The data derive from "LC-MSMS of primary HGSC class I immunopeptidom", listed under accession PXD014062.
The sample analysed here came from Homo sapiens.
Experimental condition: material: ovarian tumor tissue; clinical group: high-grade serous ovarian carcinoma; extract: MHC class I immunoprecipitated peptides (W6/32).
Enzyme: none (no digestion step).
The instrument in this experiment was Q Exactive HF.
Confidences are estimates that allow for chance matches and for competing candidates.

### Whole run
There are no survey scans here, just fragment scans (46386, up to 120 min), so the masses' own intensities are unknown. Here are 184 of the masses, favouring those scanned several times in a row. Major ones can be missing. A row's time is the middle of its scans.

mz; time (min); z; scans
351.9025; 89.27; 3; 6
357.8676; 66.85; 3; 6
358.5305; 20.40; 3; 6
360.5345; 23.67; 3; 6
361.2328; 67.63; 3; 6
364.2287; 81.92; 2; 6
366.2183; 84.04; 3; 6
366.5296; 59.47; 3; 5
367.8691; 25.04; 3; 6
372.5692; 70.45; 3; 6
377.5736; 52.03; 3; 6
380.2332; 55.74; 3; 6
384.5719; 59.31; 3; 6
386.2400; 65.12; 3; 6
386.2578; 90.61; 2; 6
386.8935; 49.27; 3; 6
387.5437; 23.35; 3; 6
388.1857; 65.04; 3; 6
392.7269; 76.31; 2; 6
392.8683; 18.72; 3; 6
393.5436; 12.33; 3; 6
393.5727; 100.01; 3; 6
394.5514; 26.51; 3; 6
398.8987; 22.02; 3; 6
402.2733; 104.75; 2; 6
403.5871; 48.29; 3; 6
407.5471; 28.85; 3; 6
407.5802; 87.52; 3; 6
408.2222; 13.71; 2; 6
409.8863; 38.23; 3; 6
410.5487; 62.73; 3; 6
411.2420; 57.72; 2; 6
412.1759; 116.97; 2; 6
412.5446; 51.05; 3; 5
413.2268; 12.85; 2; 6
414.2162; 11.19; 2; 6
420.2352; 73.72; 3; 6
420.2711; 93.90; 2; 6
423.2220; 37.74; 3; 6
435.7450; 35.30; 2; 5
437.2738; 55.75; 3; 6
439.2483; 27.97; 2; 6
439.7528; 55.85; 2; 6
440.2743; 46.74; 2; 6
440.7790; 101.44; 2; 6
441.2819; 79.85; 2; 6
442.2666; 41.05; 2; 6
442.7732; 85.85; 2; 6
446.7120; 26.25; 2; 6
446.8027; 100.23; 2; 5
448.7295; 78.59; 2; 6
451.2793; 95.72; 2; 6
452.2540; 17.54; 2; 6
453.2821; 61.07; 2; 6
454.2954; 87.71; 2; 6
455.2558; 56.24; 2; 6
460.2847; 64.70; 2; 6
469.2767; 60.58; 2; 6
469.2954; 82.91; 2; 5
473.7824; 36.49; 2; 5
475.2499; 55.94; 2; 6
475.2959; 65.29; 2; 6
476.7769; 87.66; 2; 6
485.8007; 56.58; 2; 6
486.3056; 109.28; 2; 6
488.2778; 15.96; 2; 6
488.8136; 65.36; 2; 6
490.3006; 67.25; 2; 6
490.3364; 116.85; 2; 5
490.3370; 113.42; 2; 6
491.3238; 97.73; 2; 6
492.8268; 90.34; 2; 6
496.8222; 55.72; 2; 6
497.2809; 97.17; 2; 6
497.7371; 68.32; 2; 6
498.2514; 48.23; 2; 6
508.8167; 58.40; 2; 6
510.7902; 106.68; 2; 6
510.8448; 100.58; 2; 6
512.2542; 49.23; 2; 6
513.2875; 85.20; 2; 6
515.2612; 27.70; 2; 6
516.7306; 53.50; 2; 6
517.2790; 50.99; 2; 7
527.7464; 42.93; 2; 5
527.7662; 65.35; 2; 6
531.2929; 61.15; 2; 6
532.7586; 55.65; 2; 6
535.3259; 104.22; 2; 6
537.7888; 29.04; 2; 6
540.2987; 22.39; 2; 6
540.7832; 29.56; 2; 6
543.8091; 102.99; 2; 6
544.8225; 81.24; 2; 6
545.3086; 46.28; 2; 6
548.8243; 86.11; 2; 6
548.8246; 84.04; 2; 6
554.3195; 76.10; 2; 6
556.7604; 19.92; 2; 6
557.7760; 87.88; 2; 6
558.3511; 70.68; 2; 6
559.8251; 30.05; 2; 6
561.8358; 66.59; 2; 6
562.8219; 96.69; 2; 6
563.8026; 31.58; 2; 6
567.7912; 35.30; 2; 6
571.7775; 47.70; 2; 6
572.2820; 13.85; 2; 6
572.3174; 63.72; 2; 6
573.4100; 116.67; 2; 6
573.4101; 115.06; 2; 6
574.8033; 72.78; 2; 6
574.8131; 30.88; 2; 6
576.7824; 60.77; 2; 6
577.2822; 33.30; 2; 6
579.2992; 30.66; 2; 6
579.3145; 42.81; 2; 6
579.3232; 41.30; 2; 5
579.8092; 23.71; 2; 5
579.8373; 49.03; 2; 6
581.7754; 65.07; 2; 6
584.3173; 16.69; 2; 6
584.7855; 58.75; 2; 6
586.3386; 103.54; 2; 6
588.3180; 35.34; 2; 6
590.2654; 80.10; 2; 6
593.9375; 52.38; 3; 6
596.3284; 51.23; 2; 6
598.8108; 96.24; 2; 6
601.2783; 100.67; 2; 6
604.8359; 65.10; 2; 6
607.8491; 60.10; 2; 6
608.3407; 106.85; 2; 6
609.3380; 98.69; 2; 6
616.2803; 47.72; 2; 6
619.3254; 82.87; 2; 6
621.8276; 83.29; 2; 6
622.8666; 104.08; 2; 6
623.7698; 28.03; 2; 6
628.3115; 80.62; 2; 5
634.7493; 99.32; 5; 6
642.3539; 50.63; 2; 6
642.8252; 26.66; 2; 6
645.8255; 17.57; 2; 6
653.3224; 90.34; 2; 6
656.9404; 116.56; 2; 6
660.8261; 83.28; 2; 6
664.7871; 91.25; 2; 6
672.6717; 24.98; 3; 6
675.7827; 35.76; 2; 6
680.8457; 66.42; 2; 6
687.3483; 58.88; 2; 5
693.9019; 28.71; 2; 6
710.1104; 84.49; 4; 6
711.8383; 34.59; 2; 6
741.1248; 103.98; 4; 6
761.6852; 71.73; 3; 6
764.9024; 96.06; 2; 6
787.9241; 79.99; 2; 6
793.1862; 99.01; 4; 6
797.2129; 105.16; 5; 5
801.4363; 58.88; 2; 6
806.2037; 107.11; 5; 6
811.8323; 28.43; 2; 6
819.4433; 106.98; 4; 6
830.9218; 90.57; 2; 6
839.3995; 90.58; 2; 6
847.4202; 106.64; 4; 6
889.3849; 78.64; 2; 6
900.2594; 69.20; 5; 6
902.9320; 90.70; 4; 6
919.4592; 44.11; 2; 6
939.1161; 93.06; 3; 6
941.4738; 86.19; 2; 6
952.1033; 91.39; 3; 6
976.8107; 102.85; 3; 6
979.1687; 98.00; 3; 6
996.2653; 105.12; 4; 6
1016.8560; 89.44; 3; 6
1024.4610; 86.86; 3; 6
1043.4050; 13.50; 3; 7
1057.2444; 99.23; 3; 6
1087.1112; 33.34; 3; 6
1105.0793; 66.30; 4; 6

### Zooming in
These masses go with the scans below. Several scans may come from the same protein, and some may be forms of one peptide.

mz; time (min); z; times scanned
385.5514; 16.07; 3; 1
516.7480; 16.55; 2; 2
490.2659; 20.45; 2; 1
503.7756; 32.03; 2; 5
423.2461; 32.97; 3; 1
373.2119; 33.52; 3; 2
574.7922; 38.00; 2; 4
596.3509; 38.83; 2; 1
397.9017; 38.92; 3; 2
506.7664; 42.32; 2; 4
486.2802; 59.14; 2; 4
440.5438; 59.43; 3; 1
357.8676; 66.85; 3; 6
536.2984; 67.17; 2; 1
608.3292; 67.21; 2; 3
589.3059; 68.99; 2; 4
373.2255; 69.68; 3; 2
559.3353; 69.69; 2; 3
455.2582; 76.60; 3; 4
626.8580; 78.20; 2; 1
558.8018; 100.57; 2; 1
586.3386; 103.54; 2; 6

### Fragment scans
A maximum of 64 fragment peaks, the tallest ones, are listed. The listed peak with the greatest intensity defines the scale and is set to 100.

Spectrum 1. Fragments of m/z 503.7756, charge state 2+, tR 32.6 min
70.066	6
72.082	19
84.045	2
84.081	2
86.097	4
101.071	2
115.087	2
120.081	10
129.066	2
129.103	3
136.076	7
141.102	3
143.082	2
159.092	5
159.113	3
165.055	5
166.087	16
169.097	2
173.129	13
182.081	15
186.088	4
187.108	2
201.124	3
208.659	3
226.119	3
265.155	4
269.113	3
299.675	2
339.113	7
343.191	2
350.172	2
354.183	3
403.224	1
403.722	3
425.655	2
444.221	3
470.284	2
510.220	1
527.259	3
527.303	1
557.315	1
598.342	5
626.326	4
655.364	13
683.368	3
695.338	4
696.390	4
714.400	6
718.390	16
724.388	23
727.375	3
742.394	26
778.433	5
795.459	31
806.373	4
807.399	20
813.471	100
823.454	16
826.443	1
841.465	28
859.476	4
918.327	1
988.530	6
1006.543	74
Peak labels: 72.082 -> immonium V; 84.045 -> immonium Q-NH3; 84.081 -> immonium K-NH3; 101.071 -> immonium Q; 120.081 -> immonium F; 166.087 -> y1; 186.088 -> b2; 265.155 -> y2; 299.675 -> b6^2+; 470.284 -> b4; 527.303 -> b5; 598.342 -> b6; 655.364 -> b7; 714.400 -> a8; 724.388 -> b8-H2O; 742.394 -> b8; 813.471 -> a9; 823.454 -> b9-H2O; 841.465 -> b9; 1006.543 -> p
Top hit: GQRKGAGSVF (prob. 0.99)

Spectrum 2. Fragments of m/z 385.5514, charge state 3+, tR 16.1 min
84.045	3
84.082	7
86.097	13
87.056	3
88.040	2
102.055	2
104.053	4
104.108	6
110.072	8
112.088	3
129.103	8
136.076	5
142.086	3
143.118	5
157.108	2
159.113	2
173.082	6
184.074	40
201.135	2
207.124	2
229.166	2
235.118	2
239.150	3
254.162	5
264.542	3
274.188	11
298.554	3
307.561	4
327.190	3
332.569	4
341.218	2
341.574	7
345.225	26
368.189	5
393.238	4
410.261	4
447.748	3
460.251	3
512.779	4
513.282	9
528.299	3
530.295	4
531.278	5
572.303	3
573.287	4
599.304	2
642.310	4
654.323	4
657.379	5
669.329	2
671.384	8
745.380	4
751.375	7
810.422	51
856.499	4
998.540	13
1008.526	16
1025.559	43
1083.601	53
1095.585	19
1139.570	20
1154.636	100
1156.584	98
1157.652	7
Peak labels: 88.040 -> immonium D; 112.088 -> immonium R-NH3; 254.162 -> b2; 345.225 -> y3; 393.238 -> b3-NH3; 410.261 -> b3; 460.251 -> y4; 745.380 -> y7; 810.422 -> b7; 998.540 -> y9; 1154.636 -> p
Top hit: RPRPSTDVRA (prob. 0.99)

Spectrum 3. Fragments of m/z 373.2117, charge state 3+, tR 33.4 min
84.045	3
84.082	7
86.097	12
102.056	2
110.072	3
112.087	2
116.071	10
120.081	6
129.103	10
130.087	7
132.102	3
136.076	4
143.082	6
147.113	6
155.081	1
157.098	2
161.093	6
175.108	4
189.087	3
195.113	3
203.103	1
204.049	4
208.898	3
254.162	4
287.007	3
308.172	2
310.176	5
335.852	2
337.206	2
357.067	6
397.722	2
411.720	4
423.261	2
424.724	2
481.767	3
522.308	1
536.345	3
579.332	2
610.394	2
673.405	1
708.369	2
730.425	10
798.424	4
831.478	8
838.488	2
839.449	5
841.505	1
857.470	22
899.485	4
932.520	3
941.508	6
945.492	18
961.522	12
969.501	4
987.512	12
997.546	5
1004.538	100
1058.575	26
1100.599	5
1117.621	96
Peak labels: 84.045 -> immonium E-H2O; 86.097 -> immonium L/I; 102.056 -> immonium E; 112.087 -> immonium R-NH3; 120.081 -> immonium F; 132.102 -> y1; 254.162 -> b2; 411.720 -> b7-NH3^2+; 522.308 -> y4; 579.332 -> y5; 708.369 -> y6; 961.522 -> y8; 969.501 -> b8-NH3; 1117.621 -> p
Top hit: RPREGSRFL (prob. 0.90)
Looks chimeric with: STTTGHLIYK/3 at m/z 374.20, with 147.113 -> y1; 189.087 -> b2; 310.176 -> y2; 423.261 -> y3; 536.345 -> y4; 673.405 -> y5; 730.425 -> y6; 831.478 -> y7; 932.520 -> y8

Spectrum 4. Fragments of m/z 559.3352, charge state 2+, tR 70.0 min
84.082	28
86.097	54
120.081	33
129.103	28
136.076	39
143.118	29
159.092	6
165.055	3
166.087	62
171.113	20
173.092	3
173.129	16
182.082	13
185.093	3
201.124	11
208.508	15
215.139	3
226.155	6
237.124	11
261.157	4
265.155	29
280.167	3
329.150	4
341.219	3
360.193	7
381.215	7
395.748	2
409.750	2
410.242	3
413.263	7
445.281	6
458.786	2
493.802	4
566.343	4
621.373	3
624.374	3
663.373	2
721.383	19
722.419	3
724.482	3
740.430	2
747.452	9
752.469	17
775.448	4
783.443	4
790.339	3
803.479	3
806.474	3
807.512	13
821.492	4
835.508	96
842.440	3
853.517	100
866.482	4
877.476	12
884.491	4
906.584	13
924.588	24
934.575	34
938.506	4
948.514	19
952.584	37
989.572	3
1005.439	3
Peak labels: 84.082 -> immonium K-NH3; 86.097 -> immonium L/I; 120.081 -> immonium F; 166.087 -> y1; 173.129 -> internal-SL-CO; 185.093 -> internal-PS; 201.124 -> internal-SL; 215.139 -> internal-LT; 226.155 -> b2; 265.155 -> y2; 621.373 -> b6-H2O; 624.374 -> internal-PKTPSL; 663.373 -> y6; 752.469 -> b7; 835.508 -> b8-H2O; 853.517 -> b8; 924.588 -> a9; 934.575 -> b9-H2O; 952.584 -> b9; 989.572 -> y9
Top hit: KPKTPSLTVF (prob. 0.99)

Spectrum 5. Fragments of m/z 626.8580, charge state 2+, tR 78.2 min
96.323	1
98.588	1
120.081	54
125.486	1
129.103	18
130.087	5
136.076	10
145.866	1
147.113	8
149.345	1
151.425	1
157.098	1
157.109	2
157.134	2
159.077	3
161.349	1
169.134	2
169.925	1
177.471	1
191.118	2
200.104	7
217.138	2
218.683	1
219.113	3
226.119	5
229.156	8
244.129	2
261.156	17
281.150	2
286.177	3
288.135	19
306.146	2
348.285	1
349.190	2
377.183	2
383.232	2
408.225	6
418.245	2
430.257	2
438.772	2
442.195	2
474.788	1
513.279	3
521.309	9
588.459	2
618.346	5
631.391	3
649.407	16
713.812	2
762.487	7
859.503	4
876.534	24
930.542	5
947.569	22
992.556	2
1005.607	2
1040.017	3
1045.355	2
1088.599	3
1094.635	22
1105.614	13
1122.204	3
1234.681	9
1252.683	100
Peak labels: 120.081 -> immonium F; 129.103 -> y1-H2O; 130.087 -> y1-NH3; 147.113 -> y1; 159.077 -> b2; 191.118 -> internal-FA-CO; 219.113 -> internal-FA; 244.129 -> y2-NH3; 261.156 -> y2; 288.135 -> b3-H2O; 306.146 -> b3; 349.190 -> a4; 377.183 -> b4; 408.225 -> y3; 430.257 -> y7-NH3^2+; 438.772 -> y7^2+; 521.309 -> y4; 618.346 -> p-NH3^2+; 649.407 -> y5; 762.487 -> y6; 859.503 -> y7-NH3; 876.534 -> y7; 930.542 -> y8-NH3; 947.569 -> y8; 992.556 -> b9; 1088.599 -> b10-H2O; 1094.635 -> y9
Top hit: GTFANIKLFNK (prob. 0.99)

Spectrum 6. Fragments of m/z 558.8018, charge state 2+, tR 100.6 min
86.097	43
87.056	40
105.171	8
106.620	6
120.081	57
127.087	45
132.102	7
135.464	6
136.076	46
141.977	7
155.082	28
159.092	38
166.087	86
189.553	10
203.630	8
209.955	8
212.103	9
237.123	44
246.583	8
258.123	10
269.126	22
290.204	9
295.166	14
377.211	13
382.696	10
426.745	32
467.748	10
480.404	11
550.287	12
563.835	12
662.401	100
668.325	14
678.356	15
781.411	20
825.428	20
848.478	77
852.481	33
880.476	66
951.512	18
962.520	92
Peak labels: 86.097 -> immonium L/I; 87.056 -> immonium N; 120.081 -> immonium F; 127.087 -> a2; 155.082 -> b2; 159.092 -> immonium W; 166.087 -> y1; 212.103 -> internal-PN; 237.123 -> y2; 269.126 -> b3; 382.696 -> b7-NH3^2+; 467.748 -> b9-NH3^2+; 550.287 -> p-NH3^2+; 662.401 -> y6; 668.325 -> b6; 781.411 -> b7; 848.478 -> y7; 852.481 -> a8; 880.476 -> b8; 951.512 -> b9; 962.520 -> y8
Top hit: GPNWGRLVAF (prob. 0.99)

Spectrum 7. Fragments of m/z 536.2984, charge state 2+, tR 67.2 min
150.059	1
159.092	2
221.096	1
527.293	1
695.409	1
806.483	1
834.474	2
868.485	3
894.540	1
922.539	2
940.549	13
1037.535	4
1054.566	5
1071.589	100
Peak labels: 150.059 -> y1; 159.092 -> immonium W; 221.096 -> y2; 527.293 -> p-H2O^2+; 695.409 -> b5; 834.474 -> b7-NH3; 868.485 -> y8-NH3; 894.540 -> a8; 922.539 -> b8; 1071.589 -> p
Top hit: WPRVRGVAM (prob. 0.90)

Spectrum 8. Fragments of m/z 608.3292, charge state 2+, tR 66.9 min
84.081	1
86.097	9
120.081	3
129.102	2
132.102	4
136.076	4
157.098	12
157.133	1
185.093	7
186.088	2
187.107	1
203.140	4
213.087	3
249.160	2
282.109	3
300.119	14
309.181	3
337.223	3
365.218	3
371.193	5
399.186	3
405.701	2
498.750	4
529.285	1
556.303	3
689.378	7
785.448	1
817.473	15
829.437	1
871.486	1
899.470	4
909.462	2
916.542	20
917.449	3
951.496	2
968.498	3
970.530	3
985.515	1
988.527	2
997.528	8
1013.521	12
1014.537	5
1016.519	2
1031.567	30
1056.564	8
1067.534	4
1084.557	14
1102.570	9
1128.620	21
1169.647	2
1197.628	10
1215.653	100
Peak labels: 84.081 -> immonium K-NH3; 86.097 -> immonium L/I; 132.102 -> y1; 157.098 -> a2; 185.093 -> b2; 186.088 -> internal-NA; 203.140 -> y2; 213.087 -> internal-PD; 282.109 -> b3-H2O; 300.119 -> b3; 371.193 -> a4; 399.186 -> b4; 498.750 -> b9-NH3^2+; 556.303 -> y10-NH3^2+; 689.378 -> y6; 817.473 -> y7; 871.486 -> a8; 899.470 -> b8; 916.542 -> y8; 1013.521 -> b9; 1014.537 -> y9-NH3; 1031.567 -> y9; 1056.564 -> a10; 1067.534 -> b10-NH3; 1084.557 -> b10; 1128.620 -> y10; 1215.653 -> p
Top hit: SPDVKRCLNAL (prob. 0.99)

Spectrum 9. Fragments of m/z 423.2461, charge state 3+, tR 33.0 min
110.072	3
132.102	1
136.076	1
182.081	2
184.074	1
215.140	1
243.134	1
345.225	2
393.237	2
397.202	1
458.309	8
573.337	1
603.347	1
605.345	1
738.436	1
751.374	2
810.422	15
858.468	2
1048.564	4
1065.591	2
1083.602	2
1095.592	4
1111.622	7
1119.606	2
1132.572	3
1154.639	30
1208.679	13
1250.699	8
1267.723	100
Compared with scan 2, this peptide measures about 113.08 Da heavier. Shared peaks include scan 2's b7. Moved by the same mass: scan 2's y3 to 458.309 (y4 here), y4 to 573.337 (y5 here), y7 to 858.468 (y8 here), y9 to 1111.622 (y10 here).
Peak labels: 132.102 -> y1; 393.237 -> b3-NH3; 397.202 -> b7-NH3^2+; 458.309 -> y4; 573.337 -> y5; 810.422 -> b7; 858.468 -> y8; 1048.564 -> b9-NH3; 1065.591 -> b9; 1111.622 -> y10; 1119.606 -> b10-NH3; 1267.723 -> p
Top hit: RPRPSTDVRAL (prob. 0.99)

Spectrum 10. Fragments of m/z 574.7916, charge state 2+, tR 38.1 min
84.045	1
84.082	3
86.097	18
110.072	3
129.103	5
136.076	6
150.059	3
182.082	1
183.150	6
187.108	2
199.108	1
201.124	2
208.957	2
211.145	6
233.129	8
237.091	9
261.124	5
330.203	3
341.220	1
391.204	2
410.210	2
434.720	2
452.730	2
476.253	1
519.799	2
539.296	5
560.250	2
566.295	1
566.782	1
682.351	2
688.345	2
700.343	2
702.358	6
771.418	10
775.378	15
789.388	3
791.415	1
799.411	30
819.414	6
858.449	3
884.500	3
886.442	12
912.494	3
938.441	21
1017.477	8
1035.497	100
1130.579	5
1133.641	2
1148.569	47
Peak labels: 84.082 -> immonium K-NH3; 86.097 -> immonium L/I; 110.072 -> immonium H; 136.076 -> immonium Y; 150.059 -> y1; 183.150 -> a2; 187.108 -> internal-VS; 211.145 -> b2; 233.129 -> internal-PY-CO; 237.091 -> y2; 261.124 -> internal-PY; 476.253 -> internal-PYSK; 560.250 -> y5; 688.345 -> y6; 700.343 -> internal-PYSKSH; 775.378 -> y7; 884.500 -> a8; 912.494 -> b8; 938.441 -> y8; 1017.477 -> y9-H2O; 1035.497 -> y9
Top hit: IPYSKSHVSM (prob. 0.99)

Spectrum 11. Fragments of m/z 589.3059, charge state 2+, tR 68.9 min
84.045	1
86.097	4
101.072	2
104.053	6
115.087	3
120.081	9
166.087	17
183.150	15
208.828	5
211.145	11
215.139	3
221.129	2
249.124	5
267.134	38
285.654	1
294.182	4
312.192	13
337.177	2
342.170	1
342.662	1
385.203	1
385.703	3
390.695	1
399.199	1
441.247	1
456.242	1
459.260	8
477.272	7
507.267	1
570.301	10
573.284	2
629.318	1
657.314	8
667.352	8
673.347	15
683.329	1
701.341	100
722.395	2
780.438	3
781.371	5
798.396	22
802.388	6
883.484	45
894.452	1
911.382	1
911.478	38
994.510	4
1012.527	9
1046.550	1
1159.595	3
Peak labels: 84.045 -> immonium Q-NH3; 86.097 -> immonium L/I; 101.072 -> immonium Q; 104.053 -> immonium M; 120.081 -> immonium F; 166.087 -> y1; 183.150 -> internal-PL-CO; 211.145 -> internal-PL; 215.139 -> internal-LT; 249.124 -> y2-H2O; 267.134 -> y2; 294.182 -> internal-PLT-H2O; 312.192 -> internal-PLT; 342.170 -> b6-H2O^2+; 342.662 -> b6-NH3^2+; 385.203 -> b3; 390.695 -> b7-H2O^2+; 456.242 -> b8^2+; 459.260 -> y4-H2O; 477.272 -> y4; 570.301 -> internal-PRSTQ; 573.284 -> b5; 667.352 -> internal-PRSTQP; 673.347 -> a6; 683.329 -> b6-H2O; 701.341 -> b6; 781.371 -> b7-NH3; 798.396 -> b7; 883.484 -> a8; 894.452 -> b8-NH3; 911.478 -> b8; 994.510 -> b9-H2O; 1012.527 -> b9
Top hit: MPRSTQPLTF (prob. 0.99)

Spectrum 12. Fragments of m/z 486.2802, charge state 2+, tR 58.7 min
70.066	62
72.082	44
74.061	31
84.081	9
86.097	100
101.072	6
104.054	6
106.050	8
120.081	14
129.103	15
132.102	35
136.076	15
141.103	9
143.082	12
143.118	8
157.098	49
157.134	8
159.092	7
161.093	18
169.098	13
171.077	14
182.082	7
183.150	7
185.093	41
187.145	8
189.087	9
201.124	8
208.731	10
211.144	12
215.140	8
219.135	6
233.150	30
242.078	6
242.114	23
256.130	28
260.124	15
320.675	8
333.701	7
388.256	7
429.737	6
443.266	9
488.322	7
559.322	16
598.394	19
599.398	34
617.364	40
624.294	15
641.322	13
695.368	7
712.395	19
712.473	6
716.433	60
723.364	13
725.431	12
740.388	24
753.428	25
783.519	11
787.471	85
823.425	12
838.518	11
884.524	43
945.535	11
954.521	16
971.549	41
Peak labels: 70.066 -> immonium P; 72.082 -> immonium V; 86.097 -> immonium L/I; 106.050 -> y1; 141.103 -> internal-PA-CO; 157.098 -> a2; 169.098 -> internal-PA; 185.093 -> b2; 201.124 -> y2-H2O; 219.135 -> y2; 256.130 -> b3; 320.675 -> b6^2+; 488.322 -> y4; 617.364 -> y5; 716.433 -> y6; 725.431 -> a7; 753.428 -> b7; 787.471 -> y7; 884.524 -> y8; 971.549 -> p
Top hit: SPAVERLIS (prob. 0.99)

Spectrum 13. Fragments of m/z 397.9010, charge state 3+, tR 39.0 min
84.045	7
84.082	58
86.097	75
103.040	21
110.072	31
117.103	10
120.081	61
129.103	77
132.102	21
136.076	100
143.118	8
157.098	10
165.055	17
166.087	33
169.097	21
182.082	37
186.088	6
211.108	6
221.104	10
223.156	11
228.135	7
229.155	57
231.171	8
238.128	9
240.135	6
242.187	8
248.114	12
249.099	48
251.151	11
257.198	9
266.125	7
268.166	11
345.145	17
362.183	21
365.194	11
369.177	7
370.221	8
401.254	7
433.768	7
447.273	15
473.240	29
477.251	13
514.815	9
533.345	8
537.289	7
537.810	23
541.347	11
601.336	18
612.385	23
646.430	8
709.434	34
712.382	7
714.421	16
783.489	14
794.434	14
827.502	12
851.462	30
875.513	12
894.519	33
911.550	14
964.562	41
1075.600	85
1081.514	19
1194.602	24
Peak labels: 84.045 -> immonium Q-NH3; 84.082 -> immonium K-NH3; 86.097 -> immonium L/I; 110.072 -> immonium H; 136.076 -> immonium Y; 182.082 -> y1; 211.108 -> b2-NH3; 228.135 -> b2; 345.145 -> y2; 365.194 -> b3; 473.240 -> y3; 533.345 -> internal-LKKY; 601.336 -> y4; 714.421 -> y5; 827.502 -> y6; 964.562 -> y7; 1075.600 -> y8-NH3
Top hit: VQHILKKYY (prob. 0.99)

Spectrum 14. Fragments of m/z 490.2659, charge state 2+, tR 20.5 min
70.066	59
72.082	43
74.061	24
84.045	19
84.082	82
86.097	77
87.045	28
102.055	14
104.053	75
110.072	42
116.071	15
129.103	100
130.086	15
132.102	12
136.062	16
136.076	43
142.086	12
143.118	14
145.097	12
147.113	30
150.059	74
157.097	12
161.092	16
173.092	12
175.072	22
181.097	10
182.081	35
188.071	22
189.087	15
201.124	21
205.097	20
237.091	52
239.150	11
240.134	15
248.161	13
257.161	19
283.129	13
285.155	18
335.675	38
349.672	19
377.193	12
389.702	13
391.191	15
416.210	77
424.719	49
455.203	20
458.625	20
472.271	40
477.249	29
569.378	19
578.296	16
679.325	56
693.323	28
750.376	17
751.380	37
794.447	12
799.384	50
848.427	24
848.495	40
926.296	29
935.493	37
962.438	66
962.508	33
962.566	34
Peak labels: 84.045 -> immonium Q-NH3; 84.082 -> immonium K-NH3; 86.097 -> immonium L/I; 104.053 -> immonium M; 150.059 -> y1; 237.091 -> y2; 239.150 -> b2-H2O; 240.134 -> b2-NH3; 257.161 -> b2; 569.378 -> b5
Top hit: KQKAISSSM (prob. 0.99)

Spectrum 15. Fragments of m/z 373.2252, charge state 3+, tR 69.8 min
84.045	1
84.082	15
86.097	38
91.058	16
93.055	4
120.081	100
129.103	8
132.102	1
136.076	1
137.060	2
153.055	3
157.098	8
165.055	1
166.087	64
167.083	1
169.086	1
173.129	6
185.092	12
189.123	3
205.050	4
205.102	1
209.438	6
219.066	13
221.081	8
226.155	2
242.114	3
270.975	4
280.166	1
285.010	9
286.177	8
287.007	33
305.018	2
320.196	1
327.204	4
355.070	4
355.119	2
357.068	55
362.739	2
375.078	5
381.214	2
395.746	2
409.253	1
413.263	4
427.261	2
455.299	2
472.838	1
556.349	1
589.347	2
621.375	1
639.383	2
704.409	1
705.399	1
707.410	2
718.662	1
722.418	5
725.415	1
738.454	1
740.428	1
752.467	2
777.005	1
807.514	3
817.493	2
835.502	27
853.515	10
The same neutral mass as scan 4, at another charge and at about the same time. Shared peaks include that scan's b2, b7, b8 and y1.
Peak labels: 84.082 -> immonium K-NH3; 86.097 -> immonium L/I; 120.081 -> immonium F; 157.098 -> internal-PS-CO; 166.087 -> y1; 167.083 -> internal-PS-H2O; 185.092 -> internal-PS; 226.155 -> b2; 320.196 -> b6^2+; 327.204 -> internal-PKT; 427.261 -> b8^2+; 455.299 -> b4; 621.375 -> b6-H2O; 639.383 -> b6; 752.467 -> b7; 835.502 -> b8-H2O; 853.515 -> b8
Top hit: KPKTPSLTVF (prob. 0.99)

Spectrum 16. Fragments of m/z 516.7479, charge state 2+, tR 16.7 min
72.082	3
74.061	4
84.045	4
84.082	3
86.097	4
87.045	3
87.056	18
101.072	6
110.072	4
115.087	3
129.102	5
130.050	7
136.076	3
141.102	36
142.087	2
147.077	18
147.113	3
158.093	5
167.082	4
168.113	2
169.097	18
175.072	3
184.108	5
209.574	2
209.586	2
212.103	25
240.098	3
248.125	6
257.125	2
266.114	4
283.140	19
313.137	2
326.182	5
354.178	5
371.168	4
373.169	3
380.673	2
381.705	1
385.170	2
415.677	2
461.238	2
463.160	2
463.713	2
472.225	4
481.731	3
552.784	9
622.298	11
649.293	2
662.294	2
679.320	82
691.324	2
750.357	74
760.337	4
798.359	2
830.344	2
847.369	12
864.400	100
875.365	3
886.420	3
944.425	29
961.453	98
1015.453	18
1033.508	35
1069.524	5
Peak labels: 74.061 -> immonium T; 84.045 -> immonium Q-NH3; 87.056 -> immonium N; 101.072 -> immonium Q; 130.050 -> y1-NH3; 141.102 -> a2; 147.077 -> y1; 169.097 -> b2; 184.108 -> internal-PN-CO; 212.103 -> internal-PN; 248.125 -> y2; 266.114 -> b3-NH3; 283.140 -> b3; 326.182 -> a4; 354.178 -> b4; 472.225 -> y9-H2O^2+; 622.298 -> y5; 662.294 -> y6-NH3; 679.320 -> y6; 750.357 -> y7; 847.369 -> y8-NH3; 864.400 -> y8; 886.420 -> b9; 944.425 -> y9-NH3; 961.453 -> y9
Top hit: APNAGSRMTQ (prob. 0.99)

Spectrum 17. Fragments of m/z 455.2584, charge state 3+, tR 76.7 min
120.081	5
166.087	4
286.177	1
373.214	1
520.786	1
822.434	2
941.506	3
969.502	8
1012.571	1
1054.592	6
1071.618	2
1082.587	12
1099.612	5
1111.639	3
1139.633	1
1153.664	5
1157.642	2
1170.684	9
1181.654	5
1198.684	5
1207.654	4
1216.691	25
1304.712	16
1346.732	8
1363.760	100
Peak labels: 120.081 -> immonium F; 166.087 -> y1; 822.434 -> b7-NH3; 969.502 -> b8-NH3; 1071.618 -> a9; 1082.587 -> b9-NH3; 1099.612 -> b9; 1170.684 -> a10; 1181.654 -> b10-NH3; 1198.684 -> b10; 1207.654 -> y10; 1363.760 -> p
Top hit: RPREGSRFLVF (prob. 0.90)

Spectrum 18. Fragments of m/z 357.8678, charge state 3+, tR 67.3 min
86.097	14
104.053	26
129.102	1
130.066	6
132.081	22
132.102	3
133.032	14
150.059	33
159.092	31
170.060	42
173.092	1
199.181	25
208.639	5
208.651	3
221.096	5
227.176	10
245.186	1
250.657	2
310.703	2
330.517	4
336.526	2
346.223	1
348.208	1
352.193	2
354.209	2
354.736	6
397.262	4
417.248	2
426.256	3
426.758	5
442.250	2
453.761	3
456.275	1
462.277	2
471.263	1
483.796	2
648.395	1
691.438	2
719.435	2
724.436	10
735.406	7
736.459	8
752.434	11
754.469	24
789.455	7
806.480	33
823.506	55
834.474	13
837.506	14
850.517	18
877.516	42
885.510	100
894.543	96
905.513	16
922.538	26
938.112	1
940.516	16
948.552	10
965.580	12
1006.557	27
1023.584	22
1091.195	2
The same neutral mass as scan 7, at another charge and at about the same time. Shared peaks include scan 7's b8, y1 and y2.
Peak labels: 104.053 -> immonium M; 150.059 -> y1; 159.092 -> immonium W; 221.096 -> y2; 348.208 -> b5^2+; 352.193 -> p-NH3^3+; 417.248 -> b7-H2O^2+; 426.256 -> b7^2+; 724.436 -> a6; 735.406 -> b6-NH3; 752.434 -> b6; 834.474 -> b7-NH3; 885.510 -> y8; 894.543 -> a8; 905.513 -> b8-NH3; 922.538 -> b8
Top hit: WPRVRGVAM (prob. 0.99)

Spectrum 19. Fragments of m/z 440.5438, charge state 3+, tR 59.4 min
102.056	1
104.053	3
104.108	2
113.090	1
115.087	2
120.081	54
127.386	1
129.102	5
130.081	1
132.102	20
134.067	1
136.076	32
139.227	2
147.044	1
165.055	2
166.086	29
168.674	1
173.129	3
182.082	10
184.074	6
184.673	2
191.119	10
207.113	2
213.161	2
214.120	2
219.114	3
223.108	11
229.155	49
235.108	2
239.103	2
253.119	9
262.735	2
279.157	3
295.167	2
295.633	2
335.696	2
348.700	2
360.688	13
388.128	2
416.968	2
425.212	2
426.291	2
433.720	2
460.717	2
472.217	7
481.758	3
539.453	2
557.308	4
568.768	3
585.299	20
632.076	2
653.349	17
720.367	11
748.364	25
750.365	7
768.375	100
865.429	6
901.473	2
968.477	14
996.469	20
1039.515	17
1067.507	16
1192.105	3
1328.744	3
Peak labels: 104.053 -> immonium M; 120.081 -> immonium F; 166.086 -> y1; 235.108 -> y2-H2O; 253.119 -> y2; 568.768 -> b10-H2O^2+; 653.349 -> b5; 750.365 -> b6-H2O; 768.375 -> b6; 865.429 -> b7; 968.477 -> a8; 996.469 -> b8; 1039.515 -> a9; 1067.507 -> b9
Top hit: RQRPDDPMASF (prob. 0.99)

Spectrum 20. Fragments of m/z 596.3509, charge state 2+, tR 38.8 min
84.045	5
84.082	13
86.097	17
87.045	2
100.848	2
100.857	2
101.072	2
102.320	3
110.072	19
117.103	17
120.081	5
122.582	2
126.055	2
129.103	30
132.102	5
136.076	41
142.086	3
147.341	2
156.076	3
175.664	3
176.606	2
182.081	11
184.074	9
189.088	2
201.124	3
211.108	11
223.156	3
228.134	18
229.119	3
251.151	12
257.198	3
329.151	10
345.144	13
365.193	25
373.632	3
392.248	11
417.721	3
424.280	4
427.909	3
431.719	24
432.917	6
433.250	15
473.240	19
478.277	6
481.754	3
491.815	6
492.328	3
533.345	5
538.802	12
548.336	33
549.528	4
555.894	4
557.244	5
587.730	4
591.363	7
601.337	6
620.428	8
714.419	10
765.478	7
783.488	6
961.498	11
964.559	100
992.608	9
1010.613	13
Same neutral mass as scan 13, in a different charge state and at about the same time. Recurring here: that scan's b2, b3, y1, y2, y3, y4, y5 and y7.
Peak labels: 84.045 -> immonium Q-NH3; 84.082 -> immonium K-NH3; 86.097 -> immonium L/I; 101.072 -> immonium Q; 110.072 -> immonium H; 136.076 -> immonium Y; 182.081 -> y1; 211.108 -> b2-NH3; 223.156 -> internal-HI-CO; 228.134 -> b2; 251.151 -> internal-HI; 257.198 -> internal-KK; 345.144 -> y2; 365.193 -> b3; 424.280 -> b7^2+; 473.240 -> y3; 478.277 -> b4; 492.328 -> internal-HILK; 533.345 -> internal-LKKY; 591.363 -> b5; 601.337 -> y4; 714.419 -> y5; 964.559 -> y7; 992.608 -> b8-H2O; 1010.613 -> b8
Top hit: VQHILKKYY (prob. 0.99)

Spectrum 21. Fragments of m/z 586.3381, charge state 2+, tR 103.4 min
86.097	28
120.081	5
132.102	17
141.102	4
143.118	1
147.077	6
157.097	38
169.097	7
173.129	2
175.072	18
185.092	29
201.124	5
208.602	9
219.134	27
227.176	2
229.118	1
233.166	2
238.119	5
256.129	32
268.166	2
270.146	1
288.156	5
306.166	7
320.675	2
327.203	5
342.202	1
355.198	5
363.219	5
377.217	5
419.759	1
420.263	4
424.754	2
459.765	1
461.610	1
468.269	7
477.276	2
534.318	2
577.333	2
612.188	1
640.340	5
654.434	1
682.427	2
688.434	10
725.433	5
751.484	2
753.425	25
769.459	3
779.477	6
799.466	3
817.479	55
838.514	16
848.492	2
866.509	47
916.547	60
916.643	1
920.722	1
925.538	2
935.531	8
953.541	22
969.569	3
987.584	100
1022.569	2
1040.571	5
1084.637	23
Relative to scan 12, the neutral mass is about 200.12 Da heavier. The peaks in common include scan 12's b2, b3, b6^2+ and b7. Moved by the same mass: that scan's y1 to 306.166 (y3 here), y4 to 688.434 (y6 here), y5 to 817.479 (y7 here), y6 to 916.547 (y8 here), y7 to 987.584 (y9 here).
Peak labels: 86.097 -> immonium L/I; 132.102 -> y1; 141.102 -> internal-PA-CO; 147.077 -> internal-SS-CO; 157.097 -> a2; 169.097 -> internal-PA; 175.072 -> internal-SS; 185.092 -> b2; 201.124 -> y2-H2O; 219.134 -> y2; 227.176 -> internal-LI; 229.118 -> internal-VE; 238.119 -> b3-H2O; 256.129 -> b3; 268.166 -> internal-PAV; 288.156 -> y3-H2O; 306.166 -> y3; 320.675 -> b6^2+; 327.203 -> a4; 355.198 -> b4; 377.217 -> b7^2+; 424.754 -> b8-H2O^2+; 468.269 -> b9-H2O^2+; 477.276 -> b9^2+; 577.333 -> p-H2O^2+; 640.340 -> b6; 688.434 -> y6; 725.433 -> a7; 753.425 -> b7; 799.466 -> y7-H2O; 817.479 -> y7; 838.514 -> a8; 848.492 -> b8-H2O; 866.509 -> b8; 916.547 -> y8; 935.531 -> b9-H2O; 953.541 -> b9; 969.569 -> y9-H2O; 987.584 -> y9; 1022.569 -> b10-H2O; 1040.571 -> b10; 1084.637 -> y10
Top hit: SPAVERLISSL (prob. 0.99)

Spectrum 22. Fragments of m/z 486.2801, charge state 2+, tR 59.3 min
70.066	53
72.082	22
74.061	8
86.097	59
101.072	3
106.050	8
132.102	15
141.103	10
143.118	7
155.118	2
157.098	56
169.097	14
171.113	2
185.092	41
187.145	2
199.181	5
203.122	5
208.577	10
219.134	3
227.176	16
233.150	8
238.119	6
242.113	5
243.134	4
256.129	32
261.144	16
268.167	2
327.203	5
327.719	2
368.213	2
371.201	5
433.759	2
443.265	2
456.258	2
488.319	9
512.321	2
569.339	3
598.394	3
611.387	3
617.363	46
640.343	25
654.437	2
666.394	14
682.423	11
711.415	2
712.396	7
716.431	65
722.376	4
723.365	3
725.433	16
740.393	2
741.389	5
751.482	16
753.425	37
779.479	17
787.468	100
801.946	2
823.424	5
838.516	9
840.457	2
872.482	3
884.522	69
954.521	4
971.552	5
The same precursor as scan 12. Recurring here: scan 12's b7, y1, y2, y4, y5, y6, y7 and y8.
Peak labels: 70.066 -> immonium P; 72.082 -> immonium V; 86.097 -> immonium L/I; 106.050 -> y1; 141.103 -> internal-PA-CO; 143.118 -> internal-AV-CO; 157.098 -> a2; 169.097 -> internal-PA; 171.113 -> internal-AV; 185.092 -> b2; 199.181 -> internal-LI-CO; 219.134 -> y2; 227.176 -> internal-LI; 238.119 -> b3-H2O; 256.129 -> b3; 268.167 -> internal-PAV; 368.213 -> b7-H2O^2+; 433.759 -> b8^2+; 456.258 -> internal-AVER; 488.319 -> y4; 512.321 -> internal-ERLI; 617.363 -> y5; 640.343 -> b6; 666.394 -> internal-PAVERL; 716.431 -> y6; 725.433 -> a7; 753.425 -> b7; 787.468 -> y7; 884.522 -> y8; 971.552 -> p
Top hit: SPAVERLIS (prob. 0.99)

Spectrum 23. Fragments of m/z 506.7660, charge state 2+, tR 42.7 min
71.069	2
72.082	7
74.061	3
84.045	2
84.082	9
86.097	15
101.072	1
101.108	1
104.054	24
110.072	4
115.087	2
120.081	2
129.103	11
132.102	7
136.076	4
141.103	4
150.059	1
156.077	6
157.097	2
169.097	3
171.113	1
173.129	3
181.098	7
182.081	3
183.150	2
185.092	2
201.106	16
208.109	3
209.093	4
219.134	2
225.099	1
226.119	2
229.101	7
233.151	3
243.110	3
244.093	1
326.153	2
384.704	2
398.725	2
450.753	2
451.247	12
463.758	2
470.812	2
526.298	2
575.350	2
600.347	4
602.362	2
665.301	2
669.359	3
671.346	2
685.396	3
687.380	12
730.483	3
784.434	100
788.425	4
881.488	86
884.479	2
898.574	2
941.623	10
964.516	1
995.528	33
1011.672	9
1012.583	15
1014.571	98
Peak labels: 74.061 -> immonium T; 86.097 -> immonium L/I; 104.054 -> immonium M; 132.102 -> y1; 157.097 -> internal-PS-CO; 185.092 -> internal-PS; 201.106 -> a2; 229.101 -> b2; 233.151 -> y2; 326.153 -> b3; 526.298 -> y5-NH3; 600.347 -> y6; 687.380 -> y7; 784.434 -> y8; 881.488 -> y9
Top hit: MPPSGPRGTL (prob. 0.99)

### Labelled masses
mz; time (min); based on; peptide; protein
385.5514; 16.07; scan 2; RPRPSTDVRA; TENT5B
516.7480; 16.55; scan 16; APNAGSRMTQ; HSD17B4
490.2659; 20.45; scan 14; KQKAISSSM; TOB1
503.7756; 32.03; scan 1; GQRKGAGSVF; RPL8
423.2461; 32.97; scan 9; RPRPSTDVRAL; TENT5B
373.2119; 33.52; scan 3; RPREGSRFL; ARHGEF5
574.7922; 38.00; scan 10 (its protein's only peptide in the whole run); IPYSKSHVSM; EDRF1 (rests on one peptide)
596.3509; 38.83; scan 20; VQHILKKYY; RTP4
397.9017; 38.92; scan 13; VQHILKKYY; RTP4
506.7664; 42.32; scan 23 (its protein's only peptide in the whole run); MPPSGPRGTL; NUCB1 (rests on one peptide)
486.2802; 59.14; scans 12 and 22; SPAVERLIS; ELAC2
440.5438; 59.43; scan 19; RQRPDDPMASF; SLU7
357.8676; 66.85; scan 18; WPRVRGVAM; RPL8
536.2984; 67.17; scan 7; WPRVRGVAM; RPL8
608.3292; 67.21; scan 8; SPDVKRCLNAL; HDGFL2
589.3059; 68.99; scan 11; MPRSTQPLTF; TOB1
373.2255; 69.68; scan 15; KPKTPSLTVF; POLR2A
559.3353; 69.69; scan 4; KPKTPSLTVF; POLR2A
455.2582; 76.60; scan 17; RPREGSRFLVF; ARHGEF5
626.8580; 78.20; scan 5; GTFANIKLFNK; IREB2
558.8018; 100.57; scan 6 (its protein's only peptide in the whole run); GPNWGRLVAF; BCL2L2 (rests on one peptide)
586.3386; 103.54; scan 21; SPAVERLISSL; ELAC2

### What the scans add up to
- Scans 1, 7 and 18: 2 peptides of Large ribosomal subunit protein uL2 (RPL8, P62917). These scans cover residues 7-16 and 196-204 of its 257 residues.
- Scans 2 and 9: 2 peptides of Terminal nucleotidyltransferase 5B (TENT5B, Q96A09). These scans cover residues 291-301 of its 425 residues.
- Scans 3 and 17: 2 peptides of Rho guanine nucleotide exchange factor 5 (ARHGEF5, Q12774). These scans cover residues 1430-1440 of its 1597 residues.
- Scans 11 and 14: 2 peptides of Protein Tob1 (TOB1, P50616). These scans cover residues 168-177 and 218-226 of its 345 residues.
- Scans 12, 21 and 22: 2 peptides of Zinc phosphodiesterase ELAC protein 2 (ELAC2, Q9BQ52). These scans cover residues 618-628 of its 826 residues.